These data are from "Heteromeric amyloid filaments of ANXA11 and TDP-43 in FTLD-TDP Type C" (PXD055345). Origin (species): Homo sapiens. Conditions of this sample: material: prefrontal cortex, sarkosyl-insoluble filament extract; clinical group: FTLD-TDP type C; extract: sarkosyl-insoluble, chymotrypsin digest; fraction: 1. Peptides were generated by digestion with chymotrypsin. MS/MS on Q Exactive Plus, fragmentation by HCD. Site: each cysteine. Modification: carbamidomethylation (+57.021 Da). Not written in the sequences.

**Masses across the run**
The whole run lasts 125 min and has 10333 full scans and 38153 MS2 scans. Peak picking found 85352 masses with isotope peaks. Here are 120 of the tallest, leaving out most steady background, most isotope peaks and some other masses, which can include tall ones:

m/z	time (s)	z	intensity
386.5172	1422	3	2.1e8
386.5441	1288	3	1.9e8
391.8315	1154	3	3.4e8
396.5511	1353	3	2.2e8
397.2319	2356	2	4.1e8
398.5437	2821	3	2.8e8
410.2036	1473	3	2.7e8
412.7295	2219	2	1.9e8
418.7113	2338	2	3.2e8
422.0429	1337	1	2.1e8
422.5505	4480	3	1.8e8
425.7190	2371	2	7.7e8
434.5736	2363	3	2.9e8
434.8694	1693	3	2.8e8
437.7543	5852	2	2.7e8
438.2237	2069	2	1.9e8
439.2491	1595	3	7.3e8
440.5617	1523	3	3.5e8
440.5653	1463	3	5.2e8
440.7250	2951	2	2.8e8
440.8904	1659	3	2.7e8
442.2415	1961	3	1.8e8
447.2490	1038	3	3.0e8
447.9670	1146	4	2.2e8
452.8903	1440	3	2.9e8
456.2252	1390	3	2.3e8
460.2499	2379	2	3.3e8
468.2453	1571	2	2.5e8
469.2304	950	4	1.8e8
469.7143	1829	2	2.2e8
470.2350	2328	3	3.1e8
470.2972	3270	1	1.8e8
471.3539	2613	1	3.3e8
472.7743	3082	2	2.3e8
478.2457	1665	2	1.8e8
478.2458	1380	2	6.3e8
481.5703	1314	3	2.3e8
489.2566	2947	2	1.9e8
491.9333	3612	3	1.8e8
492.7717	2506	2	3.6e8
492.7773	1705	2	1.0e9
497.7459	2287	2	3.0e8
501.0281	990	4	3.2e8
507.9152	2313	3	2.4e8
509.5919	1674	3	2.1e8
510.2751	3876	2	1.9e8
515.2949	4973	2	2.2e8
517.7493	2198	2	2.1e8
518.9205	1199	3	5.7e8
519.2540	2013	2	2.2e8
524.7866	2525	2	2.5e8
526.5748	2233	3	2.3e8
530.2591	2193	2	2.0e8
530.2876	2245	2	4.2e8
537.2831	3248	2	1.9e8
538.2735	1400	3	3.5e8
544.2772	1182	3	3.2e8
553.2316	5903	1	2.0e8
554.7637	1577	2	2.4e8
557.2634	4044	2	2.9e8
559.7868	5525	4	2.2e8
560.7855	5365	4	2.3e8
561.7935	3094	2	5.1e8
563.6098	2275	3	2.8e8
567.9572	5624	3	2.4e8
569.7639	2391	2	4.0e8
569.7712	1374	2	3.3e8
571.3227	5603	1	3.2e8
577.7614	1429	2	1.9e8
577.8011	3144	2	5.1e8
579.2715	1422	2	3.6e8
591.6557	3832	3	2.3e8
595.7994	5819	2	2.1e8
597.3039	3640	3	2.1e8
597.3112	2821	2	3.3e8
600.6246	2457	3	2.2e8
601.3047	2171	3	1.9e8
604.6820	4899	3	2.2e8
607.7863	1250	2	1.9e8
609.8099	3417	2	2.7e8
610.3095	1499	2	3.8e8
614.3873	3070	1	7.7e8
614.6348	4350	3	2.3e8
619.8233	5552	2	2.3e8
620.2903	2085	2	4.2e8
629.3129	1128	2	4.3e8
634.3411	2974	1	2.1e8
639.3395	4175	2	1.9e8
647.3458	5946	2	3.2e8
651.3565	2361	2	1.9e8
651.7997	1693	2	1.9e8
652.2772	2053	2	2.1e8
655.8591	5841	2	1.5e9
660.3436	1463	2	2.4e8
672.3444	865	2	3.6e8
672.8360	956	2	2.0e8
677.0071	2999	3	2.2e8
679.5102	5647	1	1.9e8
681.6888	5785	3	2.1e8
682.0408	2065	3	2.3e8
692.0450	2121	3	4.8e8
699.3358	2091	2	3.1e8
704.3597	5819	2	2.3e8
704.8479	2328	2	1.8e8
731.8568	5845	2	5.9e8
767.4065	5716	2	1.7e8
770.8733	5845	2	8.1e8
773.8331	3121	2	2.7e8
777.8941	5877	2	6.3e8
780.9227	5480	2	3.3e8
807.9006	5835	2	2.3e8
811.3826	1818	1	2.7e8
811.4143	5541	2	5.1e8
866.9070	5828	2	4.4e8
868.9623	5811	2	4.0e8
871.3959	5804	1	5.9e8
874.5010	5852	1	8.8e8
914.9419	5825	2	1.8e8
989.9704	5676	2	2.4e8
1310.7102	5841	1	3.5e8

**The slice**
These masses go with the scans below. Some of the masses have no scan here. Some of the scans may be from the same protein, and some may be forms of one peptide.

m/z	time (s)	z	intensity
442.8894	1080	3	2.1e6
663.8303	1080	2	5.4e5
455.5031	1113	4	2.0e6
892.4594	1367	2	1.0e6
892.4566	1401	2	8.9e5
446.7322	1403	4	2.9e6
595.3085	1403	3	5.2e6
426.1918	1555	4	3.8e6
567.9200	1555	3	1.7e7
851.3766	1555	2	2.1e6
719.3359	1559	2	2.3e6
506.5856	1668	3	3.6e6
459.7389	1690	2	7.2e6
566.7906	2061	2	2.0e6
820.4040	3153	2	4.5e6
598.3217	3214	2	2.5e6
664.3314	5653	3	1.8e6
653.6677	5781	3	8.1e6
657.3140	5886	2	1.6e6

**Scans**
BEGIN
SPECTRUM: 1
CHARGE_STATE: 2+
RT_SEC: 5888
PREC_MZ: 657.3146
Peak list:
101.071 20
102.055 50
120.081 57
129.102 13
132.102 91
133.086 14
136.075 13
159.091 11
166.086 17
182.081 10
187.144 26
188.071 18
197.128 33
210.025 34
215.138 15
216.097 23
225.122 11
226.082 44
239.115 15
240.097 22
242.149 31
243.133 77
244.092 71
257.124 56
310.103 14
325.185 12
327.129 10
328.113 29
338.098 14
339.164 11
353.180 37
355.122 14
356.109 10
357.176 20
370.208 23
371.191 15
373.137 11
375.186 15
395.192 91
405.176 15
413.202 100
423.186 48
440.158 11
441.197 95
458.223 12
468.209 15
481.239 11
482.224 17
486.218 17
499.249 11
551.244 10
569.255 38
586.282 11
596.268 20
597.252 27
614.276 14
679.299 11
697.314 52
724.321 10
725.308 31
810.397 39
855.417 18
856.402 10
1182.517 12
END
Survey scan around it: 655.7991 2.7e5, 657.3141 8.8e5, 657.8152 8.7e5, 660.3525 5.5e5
Matched peaks:
132.102 y1 +L
375.186 y3 +NE
328.113 b3 +(-17.03)-QDT
441.197 b4 +I
569.255 b5 +Q
697.314 b6 +Q
810.397 b7 +L
1182.517 b10 +ENE
243.133 y2-H2O
357.176 y3-H2O
486.218 y4-H2O
855.417 y7-H2O
856.402 y7-NH3
310.103 b3-H2O
423.186 b4-H2O
551.244 b5-H2O
679.299 b6-H2O
413.202 a4
353.180 internal-QLE-H2O
355.122 internal-ENE-H2O
370.208 internal-IQQ
371.191 internal-QLE
373.137 internal-ENE
458.223 internal-DTIQ
499.249 internal-QQLE
101.071 imm Q
102.055 imm E
Putative IDs:
* (-17.03)-QDTIQQLENEL [confident]
From: Neurofilament medium polypeptide (NEFM, P07197)

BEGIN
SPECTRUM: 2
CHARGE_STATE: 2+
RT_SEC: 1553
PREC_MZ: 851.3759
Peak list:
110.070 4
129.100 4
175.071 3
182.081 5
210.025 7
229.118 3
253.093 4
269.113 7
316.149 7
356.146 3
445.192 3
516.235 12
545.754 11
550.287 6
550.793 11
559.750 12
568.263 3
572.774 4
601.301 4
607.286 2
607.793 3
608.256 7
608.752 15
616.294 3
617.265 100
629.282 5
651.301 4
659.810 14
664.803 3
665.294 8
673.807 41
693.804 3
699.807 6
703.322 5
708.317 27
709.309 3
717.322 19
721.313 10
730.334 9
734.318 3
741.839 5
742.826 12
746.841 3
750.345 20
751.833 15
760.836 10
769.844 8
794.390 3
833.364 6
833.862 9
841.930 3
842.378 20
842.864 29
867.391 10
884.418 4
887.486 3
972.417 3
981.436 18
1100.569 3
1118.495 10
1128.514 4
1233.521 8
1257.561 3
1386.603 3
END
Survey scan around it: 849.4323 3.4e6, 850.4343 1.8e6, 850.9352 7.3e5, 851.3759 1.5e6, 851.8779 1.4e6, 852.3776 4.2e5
Matched peaks:
182.081 y1 +Y
269.113 y2 +S
356.146 y3 +S
721.313 y6 +HDL
972.417 y8 +HN
1128.514 y9 +R
1257.561 y10 +E
629.282 y10²⁺
1386.603 y11 +E
693.804 y11²⁺
750.345 y12²⁺ +I
316.149 b3 +SDI
445.192 b4 +E
730.334 b6 +ER
867.391 b7 +H
981.436 b8 +N
1118.495 b9 +H
559.750 b9²⁺
1233.521 b10 +D
617.265 b10²⁺
673.807 b11²⁺ +L
717.322 b12²⁺ +S
760.836 b13²⁺ +S
741.839 y12-NH3²⁺
608.256 b10-H2O²⁺
608.752 b10-NH3²⁺
664.803 b11-H2O²⁺
665.294 b11-NH3²⁺
708.317 b12-H2O²⁺
751.833 b13-H2O²⁺
175.071 a2
842.864 prec-NH3²⁺
229.118 internal-DI
253.093 internal-HD
110.070 imm H
Putative IDs:
* SDIEERHNHDLSSY [confident]
From: Neurofilament medium polypeptide (NEFM, P07197)

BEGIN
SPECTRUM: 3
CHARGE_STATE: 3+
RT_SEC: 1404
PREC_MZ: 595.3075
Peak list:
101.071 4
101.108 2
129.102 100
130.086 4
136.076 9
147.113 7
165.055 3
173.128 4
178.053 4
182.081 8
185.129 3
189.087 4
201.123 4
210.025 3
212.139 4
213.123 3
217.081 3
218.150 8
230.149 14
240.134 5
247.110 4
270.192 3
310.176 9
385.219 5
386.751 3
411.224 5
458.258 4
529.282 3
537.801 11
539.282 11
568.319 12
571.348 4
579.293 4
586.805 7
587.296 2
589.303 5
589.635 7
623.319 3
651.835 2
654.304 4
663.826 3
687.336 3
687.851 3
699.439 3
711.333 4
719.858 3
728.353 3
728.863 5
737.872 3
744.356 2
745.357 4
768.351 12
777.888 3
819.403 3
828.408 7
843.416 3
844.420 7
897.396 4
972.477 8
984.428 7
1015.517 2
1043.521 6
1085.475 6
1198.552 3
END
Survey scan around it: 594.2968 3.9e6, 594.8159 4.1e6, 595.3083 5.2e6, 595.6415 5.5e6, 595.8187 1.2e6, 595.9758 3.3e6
Matched peaks:
182.081 y1 +Y
310.176 y2 +K
411.224 y3 +T
539.282 y5 +GA
654.304 y6 +D
711.333 y7 +G
768.351 y8 +G
897.396 y9 +E
984.428 y10 +S
1085.475 y11 +T
1198.552 y12 +I
663.826 y13²⁺ +K
728.353 y14²⁺ +E
777.888 y15²⁺ +V
828.408 y16²⁺ +T
230.149 b2 +KT
458.258 b4 +VE
699.439 b6 +KI
623.319 b12²⁺
651.835 b13²⁺ +G
737.872 b15²⁺ +AT
819.403 y16-H2O²⁺
212.139 b2-H2O
213.123 b2-NH3
728.863 b15-H2O²⁺
101.108 a1
589.303 prec-H2O³⁺
589.635 prec-NH3³⁺
136.076 imm Y
Putative IDs:
* KTVEKITSEGGDGATKY [confident]
From: Neurofilament medium polypeptide (NEFM, P07197)

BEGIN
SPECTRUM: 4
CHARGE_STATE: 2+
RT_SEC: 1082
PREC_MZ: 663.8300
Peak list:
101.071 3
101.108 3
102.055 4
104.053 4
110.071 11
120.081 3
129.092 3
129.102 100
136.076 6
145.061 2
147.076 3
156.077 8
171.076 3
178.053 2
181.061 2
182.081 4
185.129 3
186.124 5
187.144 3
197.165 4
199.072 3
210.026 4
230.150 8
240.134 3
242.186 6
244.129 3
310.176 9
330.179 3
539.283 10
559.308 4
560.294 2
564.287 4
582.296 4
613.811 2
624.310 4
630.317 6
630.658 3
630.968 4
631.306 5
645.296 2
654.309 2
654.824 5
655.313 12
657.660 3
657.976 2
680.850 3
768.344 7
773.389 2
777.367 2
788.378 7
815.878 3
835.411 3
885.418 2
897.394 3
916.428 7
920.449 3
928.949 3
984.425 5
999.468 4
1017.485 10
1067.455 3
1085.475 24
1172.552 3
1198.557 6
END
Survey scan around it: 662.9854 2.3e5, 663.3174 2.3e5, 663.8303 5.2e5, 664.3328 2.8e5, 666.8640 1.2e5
Against scan 3, this peptide measures about 457.26 Da lighter. The peaks in common include scan 3's y1, y2, y5, y6, y9, y10, y11 and y12. Shifted by that mass: scan 3's b6 to 242.186 (b2 here).
Matched peaks:
182.081 y1 +Y
310.176 y2 +K
539.283 y5 +GAT
654.309 y6 +D
897.394 y9 +EGG
984.425 y10 +S
1085.475 y11 +T
1198.557 y12 +I
242.186 b2 +KI
559.308 b5 +TSE
788.378 b8 +GGD
916.428 b10 +GA
1017.485 b11 +T
1067.455 y11-H2O
999.468 b11-H2O
564.287 b12-H2O²⁺
101.108 a1
654.824 prec-H2O²⁺
655.313 prec-NH3²⁺
102.055 imm E
136.076 imm Y
Putative IDs:
* KITSEGGDGATKY [confident]
From: Neurofilament medium polypeptide (NEFM, P07197)

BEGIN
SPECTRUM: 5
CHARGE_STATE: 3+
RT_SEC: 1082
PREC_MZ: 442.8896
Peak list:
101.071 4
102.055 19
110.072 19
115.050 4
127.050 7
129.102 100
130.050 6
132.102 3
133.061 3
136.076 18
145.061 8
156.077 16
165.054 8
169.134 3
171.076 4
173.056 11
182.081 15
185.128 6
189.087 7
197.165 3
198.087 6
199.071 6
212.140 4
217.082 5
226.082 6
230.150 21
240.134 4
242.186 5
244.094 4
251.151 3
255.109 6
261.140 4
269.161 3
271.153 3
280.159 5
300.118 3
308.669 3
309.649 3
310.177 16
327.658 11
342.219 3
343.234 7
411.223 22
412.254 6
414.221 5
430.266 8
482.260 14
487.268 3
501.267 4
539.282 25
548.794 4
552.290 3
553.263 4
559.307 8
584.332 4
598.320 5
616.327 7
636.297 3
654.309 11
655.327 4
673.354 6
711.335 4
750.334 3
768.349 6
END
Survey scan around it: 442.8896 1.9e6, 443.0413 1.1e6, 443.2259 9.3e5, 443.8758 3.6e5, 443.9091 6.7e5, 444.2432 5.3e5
The same neutral mass as scan 4, at another charge and at about the same time. The peaks in common include that scan's b2, b5, y1, y2, y5 and y6.
Matched peaks:
182.081 y1 +Y
310.177 y2 +K
411.223 y3 +T
482.260 y4 +A
539.282 y5 +G
654.309 y6 +D
327.658 y6²⁺
711.335 y7 +G
768.349 y8 +G
242.186 b2 +KI
343.234 b3 +T
430.266 b4 +S
559.307 b5 +E
280.159 b5²⁺
616.327 b6 +G
308.669 b6²⁺
673.354 b7 +G
261.140 y5-H2O²⁺
636.297 y6-H2O
750.334 y8-H2O
412.254 b4-H2O
271.153 b5-H2O²⁺
598.320 b6-H2O
226.082 internal-EGG-H2O
244.094 internal-EGG
102.055 imm E
136.076 imm Y
Putative IDs:
* KITSEGGDGATKY [confident]
From: Neurofilament medium polypeptide (NEFM, P07197)

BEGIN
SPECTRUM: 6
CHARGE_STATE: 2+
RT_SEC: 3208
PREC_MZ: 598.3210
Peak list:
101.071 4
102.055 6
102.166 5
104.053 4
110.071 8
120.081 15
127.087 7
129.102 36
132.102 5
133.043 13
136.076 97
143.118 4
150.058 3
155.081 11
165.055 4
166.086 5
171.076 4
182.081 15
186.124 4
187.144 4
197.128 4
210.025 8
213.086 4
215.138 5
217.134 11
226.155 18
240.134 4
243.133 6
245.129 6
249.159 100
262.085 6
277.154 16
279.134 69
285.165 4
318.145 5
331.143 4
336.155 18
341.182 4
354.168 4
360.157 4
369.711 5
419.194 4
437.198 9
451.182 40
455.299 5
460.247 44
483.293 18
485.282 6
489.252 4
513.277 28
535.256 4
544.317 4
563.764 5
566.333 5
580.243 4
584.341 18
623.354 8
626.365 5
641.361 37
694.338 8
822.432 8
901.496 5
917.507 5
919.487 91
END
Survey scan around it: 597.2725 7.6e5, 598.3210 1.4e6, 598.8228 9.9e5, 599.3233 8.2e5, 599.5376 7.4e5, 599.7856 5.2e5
Matched peaks:
182.081 y1 +Y
279.134 y2 +P
336.155 y3 +G
437.198 y4 +T
694.338 y7 +TGV
822.432 y8 +K
919.487 y9 +P
460.247 y9²⁺
277.154 b2 +LY
917.507 b9
318.145 y3-H2O
419.194 y4-H2O
249.159 a2
127.087 internal-GP-CO
155.081 internal-GP
226.155 internal-PK
483.293 internal-PKTGV
584.341 internal-PKTGVT
136.076 imm Y
Putative IDs:
* LYPKTGVTGPY [confident]
From: ATP synthase peripheral stalk subunit b, mitochondrial (ATP5PB, P24539)

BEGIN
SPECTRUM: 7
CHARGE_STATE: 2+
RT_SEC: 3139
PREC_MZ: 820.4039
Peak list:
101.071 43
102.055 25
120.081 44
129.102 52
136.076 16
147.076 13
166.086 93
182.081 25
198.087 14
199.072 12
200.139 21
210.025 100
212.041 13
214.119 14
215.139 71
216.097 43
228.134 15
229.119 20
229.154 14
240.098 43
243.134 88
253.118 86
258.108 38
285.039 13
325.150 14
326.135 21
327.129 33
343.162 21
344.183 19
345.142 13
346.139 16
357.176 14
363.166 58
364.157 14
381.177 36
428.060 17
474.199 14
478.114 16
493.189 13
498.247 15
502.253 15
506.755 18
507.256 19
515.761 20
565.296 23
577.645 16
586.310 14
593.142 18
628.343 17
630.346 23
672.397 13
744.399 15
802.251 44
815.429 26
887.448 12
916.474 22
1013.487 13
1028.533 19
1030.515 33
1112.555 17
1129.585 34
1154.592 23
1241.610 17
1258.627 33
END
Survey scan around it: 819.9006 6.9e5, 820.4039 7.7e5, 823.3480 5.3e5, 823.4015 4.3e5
Matched peaks:
166.086 y1 +F
253.118 y2 +S
381.177 y3 +Q
243.134 b2 +LE
344.183 b3 +T
502.253 b5 +SA
630.346 b6 +K
815.429 b8 +NA
916.474 b9 +T
1030.515 b10 +N
515.761 b10²⁺
1129.585 b11 +V
565.296 b11²⁺
1258.627 b12 +E
363.166 y3-H2O
493.189 y4-NH3
1013.487 b10-NH3
506.755 b10-H2O²⁺
1112.555 b11-NH3
1241.610 b12-NH3
215.139 a2
198.087 internal-TN-H2O
200.139 internal-AK
214.119 internal-NV
216.097 internal-TN
229.119 internal-VE
240.098 internal-EQ-H2O
258.108 internal-EQ
325.150 internal-NVE-H2O
327.129 internal-EQS-H2O
343.162 internal-NVE
345.142 internal-EQS
357.176 internal-VEQ
101.071 imm Q
102.055 imm E
120.081 imm F
507.256 b10-H2O²⁺ isotope
Putative IDs:
* LETSAKNATNVEQSF as its M+1 isotope [confident]
From: Ras-related protein Rab-1A (RAB1A, P62820)

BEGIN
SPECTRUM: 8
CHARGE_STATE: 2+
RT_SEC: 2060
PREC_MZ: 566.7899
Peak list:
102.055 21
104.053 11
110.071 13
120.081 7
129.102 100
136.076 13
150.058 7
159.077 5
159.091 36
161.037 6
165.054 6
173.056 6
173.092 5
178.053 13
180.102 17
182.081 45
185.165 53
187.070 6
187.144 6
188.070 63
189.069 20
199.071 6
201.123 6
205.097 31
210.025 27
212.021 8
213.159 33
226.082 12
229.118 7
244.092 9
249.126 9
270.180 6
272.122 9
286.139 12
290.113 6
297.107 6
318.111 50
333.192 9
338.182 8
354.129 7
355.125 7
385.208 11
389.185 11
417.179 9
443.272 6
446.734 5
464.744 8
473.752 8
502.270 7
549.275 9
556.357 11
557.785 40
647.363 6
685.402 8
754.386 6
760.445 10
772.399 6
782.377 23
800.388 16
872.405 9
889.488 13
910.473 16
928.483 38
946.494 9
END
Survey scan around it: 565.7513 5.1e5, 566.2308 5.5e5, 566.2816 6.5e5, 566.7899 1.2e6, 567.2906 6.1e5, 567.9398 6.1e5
Matched peaks:
205.097 y1 +W
333.192 y2 +K
647.363 y5 +RGT
760.445 y6 +L
889.488 y7 +E
502.270 y8²⁺ +N
244.092 b2 +EN
800.388 b7
928.483 b8 +K
464.744 b8²⁺
226.082 b2-H2O
355.125 b3-H2O
782.377 b7-H2O
910.473 b8-H2O
102.055 a1
557.785 prec-H2O²⁺
443.272 internal-RGTK
159.091 imm W
Putative IDs:
* ENELRGTKW [confident]
From: Neurofilament medium polypeptide (NEFM, P07197)

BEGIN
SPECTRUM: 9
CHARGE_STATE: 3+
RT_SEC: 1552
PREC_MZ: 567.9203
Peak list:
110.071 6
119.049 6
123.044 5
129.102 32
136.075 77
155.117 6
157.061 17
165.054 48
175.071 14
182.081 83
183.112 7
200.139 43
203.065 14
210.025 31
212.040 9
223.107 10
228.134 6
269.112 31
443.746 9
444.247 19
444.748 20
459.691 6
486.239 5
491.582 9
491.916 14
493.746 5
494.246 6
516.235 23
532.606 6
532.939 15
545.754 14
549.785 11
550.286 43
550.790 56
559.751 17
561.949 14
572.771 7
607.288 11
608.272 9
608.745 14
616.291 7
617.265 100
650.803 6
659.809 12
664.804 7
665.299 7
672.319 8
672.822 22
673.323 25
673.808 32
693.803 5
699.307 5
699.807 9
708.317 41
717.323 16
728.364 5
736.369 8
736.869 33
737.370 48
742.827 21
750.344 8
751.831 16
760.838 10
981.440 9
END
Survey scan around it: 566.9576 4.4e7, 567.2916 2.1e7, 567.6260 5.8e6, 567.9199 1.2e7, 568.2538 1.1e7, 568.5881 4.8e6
The same neutral mass as scan 2, at another charge and at about the same time. The peaks in common include scan 2's b10²⁺, b11²⁺, b12²⁺, b13²⁺, y1, y2, y11²⁺ and y12²⁺.
Matched peaks:
182.081 y1 +Y
269.112 y2 +S
693.803 y11²⁺
750.344 y12²⁺ +I
203.065 b2 +SD
981.440 b8
559.751 b9²⁺ +H
617.265 b10²⁺ +D
673.808 b11²⁺ +L
717.323 b12²⁺ +S
760.838 b13²⁺ +S
608.745 b10-NH3²⁺
664.804 b11-H2O²⁺
665.299 b11-NH3²⁺
708.317 b12-H2O²⁺
751.831 b13-H2O²⁺
175.071 a2
110.071 imm H
136.075 imm Y
Putative IDs:
* SDIEERHNHDLSSY [confident]
From: Neurofilament medium polypeptide (NEFM, P07197)

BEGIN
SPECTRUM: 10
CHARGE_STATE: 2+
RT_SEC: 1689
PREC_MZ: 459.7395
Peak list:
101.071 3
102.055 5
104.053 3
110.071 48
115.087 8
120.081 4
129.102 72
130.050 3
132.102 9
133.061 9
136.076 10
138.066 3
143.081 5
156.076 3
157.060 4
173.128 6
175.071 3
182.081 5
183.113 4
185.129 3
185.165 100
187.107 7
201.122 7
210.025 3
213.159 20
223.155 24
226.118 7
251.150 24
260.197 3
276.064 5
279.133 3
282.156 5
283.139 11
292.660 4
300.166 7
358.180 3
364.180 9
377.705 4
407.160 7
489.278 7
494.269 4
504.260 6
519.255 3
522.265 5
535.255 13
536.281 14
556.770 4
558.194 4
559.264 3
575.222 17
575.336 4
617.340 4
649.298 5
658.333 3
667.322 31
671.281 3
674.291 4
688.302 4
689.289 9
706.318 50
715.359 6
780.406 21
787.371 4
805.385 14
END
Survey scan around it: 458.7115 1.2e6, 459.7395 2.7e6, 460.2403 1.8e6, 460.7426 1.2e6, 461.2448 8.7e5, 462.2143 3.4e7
Matched peaks:
132.102 y1 +L
407.160 y3 +CD
535.255 y4 +K
649.298 y5 +N
706.318 y6 +G
805.385 y7 +V
213.159 b2 +LV
787.371 b7
688.302 y6-H2O
689.289 y6-NH3
185.165 a2
300.166 internal-GNK
Putative IDs:
* LVGNKCDL [confident]
From: Ras-related protein Rab-1A (RAB1A, P62820) (or a close relative)

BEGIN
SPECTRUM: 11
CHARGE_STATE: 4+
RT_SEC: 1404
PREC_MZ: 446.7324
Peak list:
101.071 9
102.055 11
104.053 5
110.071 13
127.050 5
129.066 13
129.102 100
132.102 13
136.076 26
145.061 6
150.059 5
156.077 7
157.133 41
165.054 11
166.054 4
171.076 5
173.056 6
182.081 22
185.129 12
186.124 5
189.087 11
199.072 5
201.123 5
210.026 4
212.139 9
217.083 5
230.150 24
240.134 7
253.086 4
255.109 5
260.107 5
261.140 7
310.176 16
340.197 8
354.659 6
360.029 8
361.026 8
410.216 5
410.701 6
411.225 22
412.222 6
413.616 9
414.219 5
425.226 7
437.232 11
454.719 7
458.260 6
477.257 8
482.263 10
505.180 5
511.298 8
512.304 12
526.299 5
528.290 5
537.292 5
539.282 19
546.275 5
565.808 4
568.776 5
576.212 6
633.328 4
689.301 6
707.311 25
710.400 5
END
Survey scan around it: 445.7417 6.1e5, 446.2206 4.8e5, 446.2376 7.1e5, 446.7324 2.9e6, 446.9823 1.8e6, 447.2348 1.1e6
The same neutral mass as scan 3, in a different charge state and at about the same time. Shared peaks include scan 3's b2, b4, y1, y2, y3 and y5.
Matched peaks:
182.081 y1 +Y
310.176 y2 +K
411.225 y3 +T
482.263 y4 +A
539.282 y5 +G
230.150 b2 +KT
458.260 b4 +VE
537.292 b10²⁺
565.808 b11²⁺ +G
261.140 y5-H2O²⁺
212.139 b2-H2O
528.290 b10-H2O²⁺
102.055 imm E
136.076 imm Y
Putative IDs:
* KTVEKITSEGGDGATKY [confident]
From: Neurofilament medium polypeptide (NEFM, P07197)

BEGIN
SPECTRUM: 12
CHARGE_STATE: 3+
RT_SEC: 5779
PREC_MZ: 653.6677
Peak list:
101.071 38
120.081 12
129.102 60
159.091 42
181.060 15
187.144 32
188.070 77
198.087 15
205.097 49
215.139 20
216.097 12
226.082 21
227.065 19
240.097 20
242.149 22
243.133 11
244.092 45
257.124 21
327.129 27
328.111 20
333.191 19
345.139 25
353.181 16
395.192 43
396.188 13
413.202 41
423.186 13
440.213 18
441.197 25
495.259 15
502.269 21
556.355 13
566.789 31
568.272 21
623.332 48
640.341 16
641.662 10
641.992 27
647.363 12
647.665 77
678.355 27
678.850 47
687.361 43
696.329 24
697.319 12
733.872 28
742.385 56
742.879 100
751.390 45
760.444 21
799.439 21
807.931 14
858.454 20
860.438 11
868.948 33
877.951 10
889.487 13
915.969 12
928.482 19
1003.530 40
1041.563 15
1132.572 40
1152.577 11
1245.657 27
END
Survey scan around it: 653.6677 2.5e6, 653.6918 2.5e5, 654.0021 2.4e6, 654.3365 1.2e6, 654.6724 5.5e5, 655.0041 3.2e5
Relative to scan 8, this peptide measures about 826.42 Da heavier. Recurring here: scan 8's y1, y2, y5, y6, y7 and y8²⁺. Moved by the same mass, divided by the ion's charge: scan 8's b8²⁺ to 877.951 (b15²⁺ here).
Matched peaks:
205.097 y1 +W
333.191 y2 +K
647.363 y5 +RGT
760.444 y6 +L
889.487 y7 +E
1003.530 y8 +N
502.269 y8²⁺
1132.572 y9 +E
566.789 y9²⁺
1245.657 y10 +L
623.332 y10²⁺
687.361 y11²⁺ +Q
751.390 y12²⁺ +Q
807.931 y13²⁺ +I
858.454 y14²⁺ +T
915.969 y15²⁺ +D
244.092 b2 +QD
345.139 b3 +T
877.951 b15²⁺
678.355 y11-H2O²⁺
678.850 y11-NH3²⁺
742.385 y12-H2O²⁺
742.879 y12-NH3²⁺
226.082 b2-H2O
227.065 b2-NH3
327.129 b3-H2O
328.111 b3-NH3
440.213 b4-H2O
441.197 b4-NH3
568.272 b5-H2O
696.329 b6-H2O
697.319 b6-NH3
868.948 b15-H2O²⁺
101.071 a1
216.097 a2
647.665 prec-H2O³⁺
187.144 internal-TI-CO
215.139 internal-TI
242.149 internal-IQ
243.133 internal-LE
257.124 internal-QQ
159.091 imm W
Putative IDs:
* QDTIQQLENELRGTKW [confident]
From: Neurofilament medium polypeptide (NEFM, P07197)

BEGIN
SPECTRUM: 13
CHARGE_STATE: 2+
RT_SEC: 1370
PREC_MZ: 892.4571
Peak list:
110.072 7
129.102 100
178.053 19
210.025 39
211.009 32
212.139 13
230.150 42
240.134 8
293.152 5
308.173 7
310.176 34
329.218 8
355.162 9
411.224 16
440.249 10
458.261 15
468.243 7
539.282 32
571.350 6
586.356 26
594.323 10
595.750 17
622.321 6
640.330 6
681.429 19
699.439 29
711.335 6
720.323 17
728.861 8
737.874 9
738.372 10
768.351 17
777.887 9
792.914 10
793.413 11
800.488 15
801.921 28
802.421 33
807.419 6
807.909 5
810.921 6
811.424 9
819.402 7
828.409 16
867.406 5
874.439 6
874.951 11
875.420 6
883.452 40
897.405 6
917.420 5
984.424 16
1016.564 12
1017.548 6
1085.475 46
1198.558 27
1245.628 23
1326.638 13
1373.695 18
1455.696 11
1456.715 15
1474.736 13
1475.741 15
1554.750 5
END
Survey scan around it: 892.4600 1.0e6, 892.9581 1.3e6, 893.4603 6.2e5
The same neutral mass as scan 11, at another charge. The peaks in common include scan 11's b2, b4, y2, y3 and y5.
Matched peaks:
310.176 y2 +KY
411.224 y3 +T
539.282 y5 +GA
711.335 y7 +GD
768.351 y8 +G
984.424 y10 +SE
1085.475 y11 +T
1198.558 y12 +I
1455.696 y14 +EK
777.887 y15²⁺ +V
828.409 y16²⁺ +T
230.150 b2 +KT
329.218 b3 +V
458.261 b4 +E
586.356 b5 +K
699.439 b6 +I
800.488 b7 +T
1016.564 b9 +SE
1245.628 b12 +GGD
1373.695 b14 +GA
1474.736 b15 +T
737.874 b15²⁺
801.921 b16²⁺ +K
293.152 y2-NH3
819.402 y16-H2O²⁺
212.139 b2-H2O
440.249 b4-H2O
681.429 b6-H2O
1456.715 b15-H2O
728.861 b15-H2O²⁺
792.914 b16-H2O²⁺
793.413 b16-NH3²⁺
883.452 prec-H2O²⁺
738.372 b15²⁺ isotope
802.421 b16²⁺ isotope
1475.741 b15 isotope
Putative IDs:
* KTVEKITSEGGDGATKY [confident]
From: Neurofilament medium polypeptide (NEFM, P07197)

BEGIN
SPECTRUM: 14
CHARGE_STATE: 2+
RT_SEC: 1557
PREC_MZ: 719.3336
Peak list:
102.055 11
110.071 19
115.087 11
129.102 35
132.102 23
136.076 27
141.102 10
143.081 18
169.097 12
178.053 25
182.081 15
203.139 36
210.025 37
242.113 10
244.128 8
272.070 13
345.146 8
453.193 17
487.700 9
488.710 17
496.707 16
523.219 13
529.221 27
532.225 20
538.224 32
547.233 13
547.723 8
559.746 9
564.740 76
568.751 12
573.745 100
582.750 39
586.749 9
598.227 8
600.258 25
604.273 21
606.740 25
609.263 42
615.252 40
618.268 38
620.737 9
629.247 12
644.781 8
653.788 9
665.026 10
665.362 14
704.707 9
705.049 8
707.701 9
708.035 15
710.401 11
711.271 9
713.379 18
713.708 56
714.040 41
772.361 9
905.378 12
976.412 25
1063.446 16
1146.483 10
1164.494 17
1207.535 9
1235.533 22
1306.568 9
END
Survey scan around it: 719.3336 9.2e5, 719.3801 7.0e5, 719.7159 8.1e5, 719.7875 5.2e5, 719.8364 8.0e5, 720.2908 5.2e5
Matched peaks:
132.102 y1 +L
203.139 y2 +A
169.097 b2 +AP
976.412 b9
488.710 b9²⁺
1063.446 b10 +S
532.225 b10²⁺
1164.494 b11 +T
582.750 b11²⁺
1235.533 b12 +A
618.268 b12²⁺
1306.568 b13 +A
653.788 b13²⁺
523.219 b10-H2O²⁺
1146.483 b11-H2O
573.745 b11-H2O²⁺
609.263 b12-H2O²⁺
644.781 b13-H2O²⁺
141.102 a2
1207.535 a12
244.128 internal-TAA
102.055 imm E
Putative IDs:
* APCSRSTSESTAAL [fairly confident]
From: Immunoglobulin heavy constant gamma 2 (IGHG2, P01859) (or a close relative)

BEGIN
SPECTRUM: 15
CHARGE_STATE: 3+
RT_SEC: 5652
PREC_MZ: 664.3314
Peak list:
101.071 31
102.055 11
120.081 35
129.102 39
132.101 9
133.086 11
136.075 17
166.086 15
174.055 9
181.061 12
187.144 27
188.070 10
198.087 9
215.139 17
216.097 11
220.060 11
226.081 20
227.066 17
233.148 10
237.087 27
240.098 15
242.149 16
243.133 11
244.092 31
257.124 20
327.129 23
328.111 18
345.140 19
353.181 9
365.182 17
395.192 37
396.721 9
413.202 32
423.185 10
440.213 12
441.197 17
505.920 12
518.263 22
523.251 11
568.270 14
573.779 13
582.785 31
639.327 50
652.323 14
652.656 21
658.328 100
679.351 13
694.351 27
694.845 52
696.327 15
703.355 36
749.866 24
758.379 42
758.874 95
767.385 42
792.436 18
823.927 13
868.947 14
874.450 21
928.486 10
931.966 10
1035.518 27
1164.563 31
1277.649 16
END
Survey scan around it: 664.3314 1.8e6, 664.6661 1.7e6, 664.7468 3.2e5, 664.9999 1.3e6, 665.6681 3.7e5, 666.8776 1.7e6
Compared with scan 12, this peptide measures about 31.99 Da heavier. The peaks in common include that scan's b2 and b3. Moved by the same mass: that scan's y1 to 237.087, y2 to 365.182, y5 to 679.351, y6 to 792.436, y8 to 1035.518.
Matched peaks:
237.087 y1 +W(+31.99)
365.182 y2 +K
523.251 y4 +GT
679.351 y5 +R
792.436 y6 +L
396.721 y6²⁺
1035.518 y8 +NE
518.263 y8²⁺
1164.563 y9 +E
582.785 y9²⁺
1277.649 y10 +L
639.327 y10²⁺
703.355 y11²⁺ +Q
767.385 y12²⁺ +Q
823.927 y13²⁺ +I
874.450 y14²⁺ +T
931.966 y15²⁺ +D
244.092 b2 +QD
345.140 b3 +T
573.779 y9-H2O²⁺
694.351 y11-H2O²⁺
694.845 y11-NH3²⁺
758.379 y12-H2O²⁺
758.874 y12-NH3²⁺
226.081 b2-H2O
227.066 b2-NH3
327.129 b3-H2O
328.111 b3-NH3
440.213 b4-H2O
441.197 b4-NH3
568.270 b5-H2O
696.327 b6-H2O
868.947 b15-H2O²⁺
101.071 a1
216.097 a2
658.328 prec-H2O³⁺
187.144 internal-TI-CO
215.139 internal-TI
242.149 internal-IQ
243.133 internal-LE
257.124 internal-QQ
102.055 imm E
Putative IDs:
* QDTIQQLENELRGTKW(+31.99) [fairly confident]
From: Neurofilament medium polypeptide (NEFM, P07197)

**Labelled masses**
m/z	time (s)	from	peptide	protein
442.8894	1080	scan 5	KITSEGGDGATKY	NEFM
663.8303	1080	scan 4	KITSEGGDGATKY	NEFM
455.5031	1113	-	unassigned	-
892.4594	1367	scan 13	KTVEKITSEGGDGATKY	NEFM
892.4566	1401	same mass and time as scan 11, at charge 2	KTVEKITSEGGDGATKY	NEFM
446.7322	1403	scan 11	KTVEKITSEGGDGATKY	NEFM
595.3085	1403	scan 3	KTVEKITSEGGDGATKY	NEFM
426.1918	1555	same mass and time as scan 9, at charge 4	SDIEERHNHDLSSY	NEFM
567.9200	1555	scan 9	SDIEERHNHDLSSY	NEFM
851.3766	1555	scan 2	SDIEERHNHDLSSY	NEFM
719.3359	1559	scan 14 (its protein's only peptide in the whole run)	APCSRSTSESTAAL	IGHG2 (or a close relative) (rests on one peptide)
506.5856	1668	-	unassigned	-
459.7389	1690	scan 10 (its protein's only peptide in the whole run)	LVGNKCDL	RAB1A (or a close relative) (rests on one peptide)
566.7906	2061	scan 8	ENELRGTKW	NEFM
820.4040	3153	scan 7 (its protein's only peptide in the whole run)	LETSAKNATNVEQSF as its M+1 isotope	RAB1A (rests on one peptide)
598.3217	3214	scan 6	LYPKTGVTGPY	ATP5PB
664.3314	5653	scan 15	QDTIQQLENELRGTKW(+31.99)	NEFM
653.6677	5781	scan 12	QDTIQQLENELRGTKW	NEFM
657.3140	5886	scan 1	(-17.03)-QDTIQQLENEL	NEFM

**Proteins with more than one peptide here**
- Scans 1, 2, 3, 4, 5, 8, 9, 11, 12, 13 and 15: 6 peptides of Neurofilament medium polypeptide (NEFM, P07197). These scans cover residues 346-375 and 856-872 of its 916 residues.
- Scans 7 and 10: 2 peptides of Ras-related protein Rab-1A (RAB1A, P62820). These scans cover residues 121-128 and 151-165 of its 205 residues. 1 of the peptides could also come from a close relative.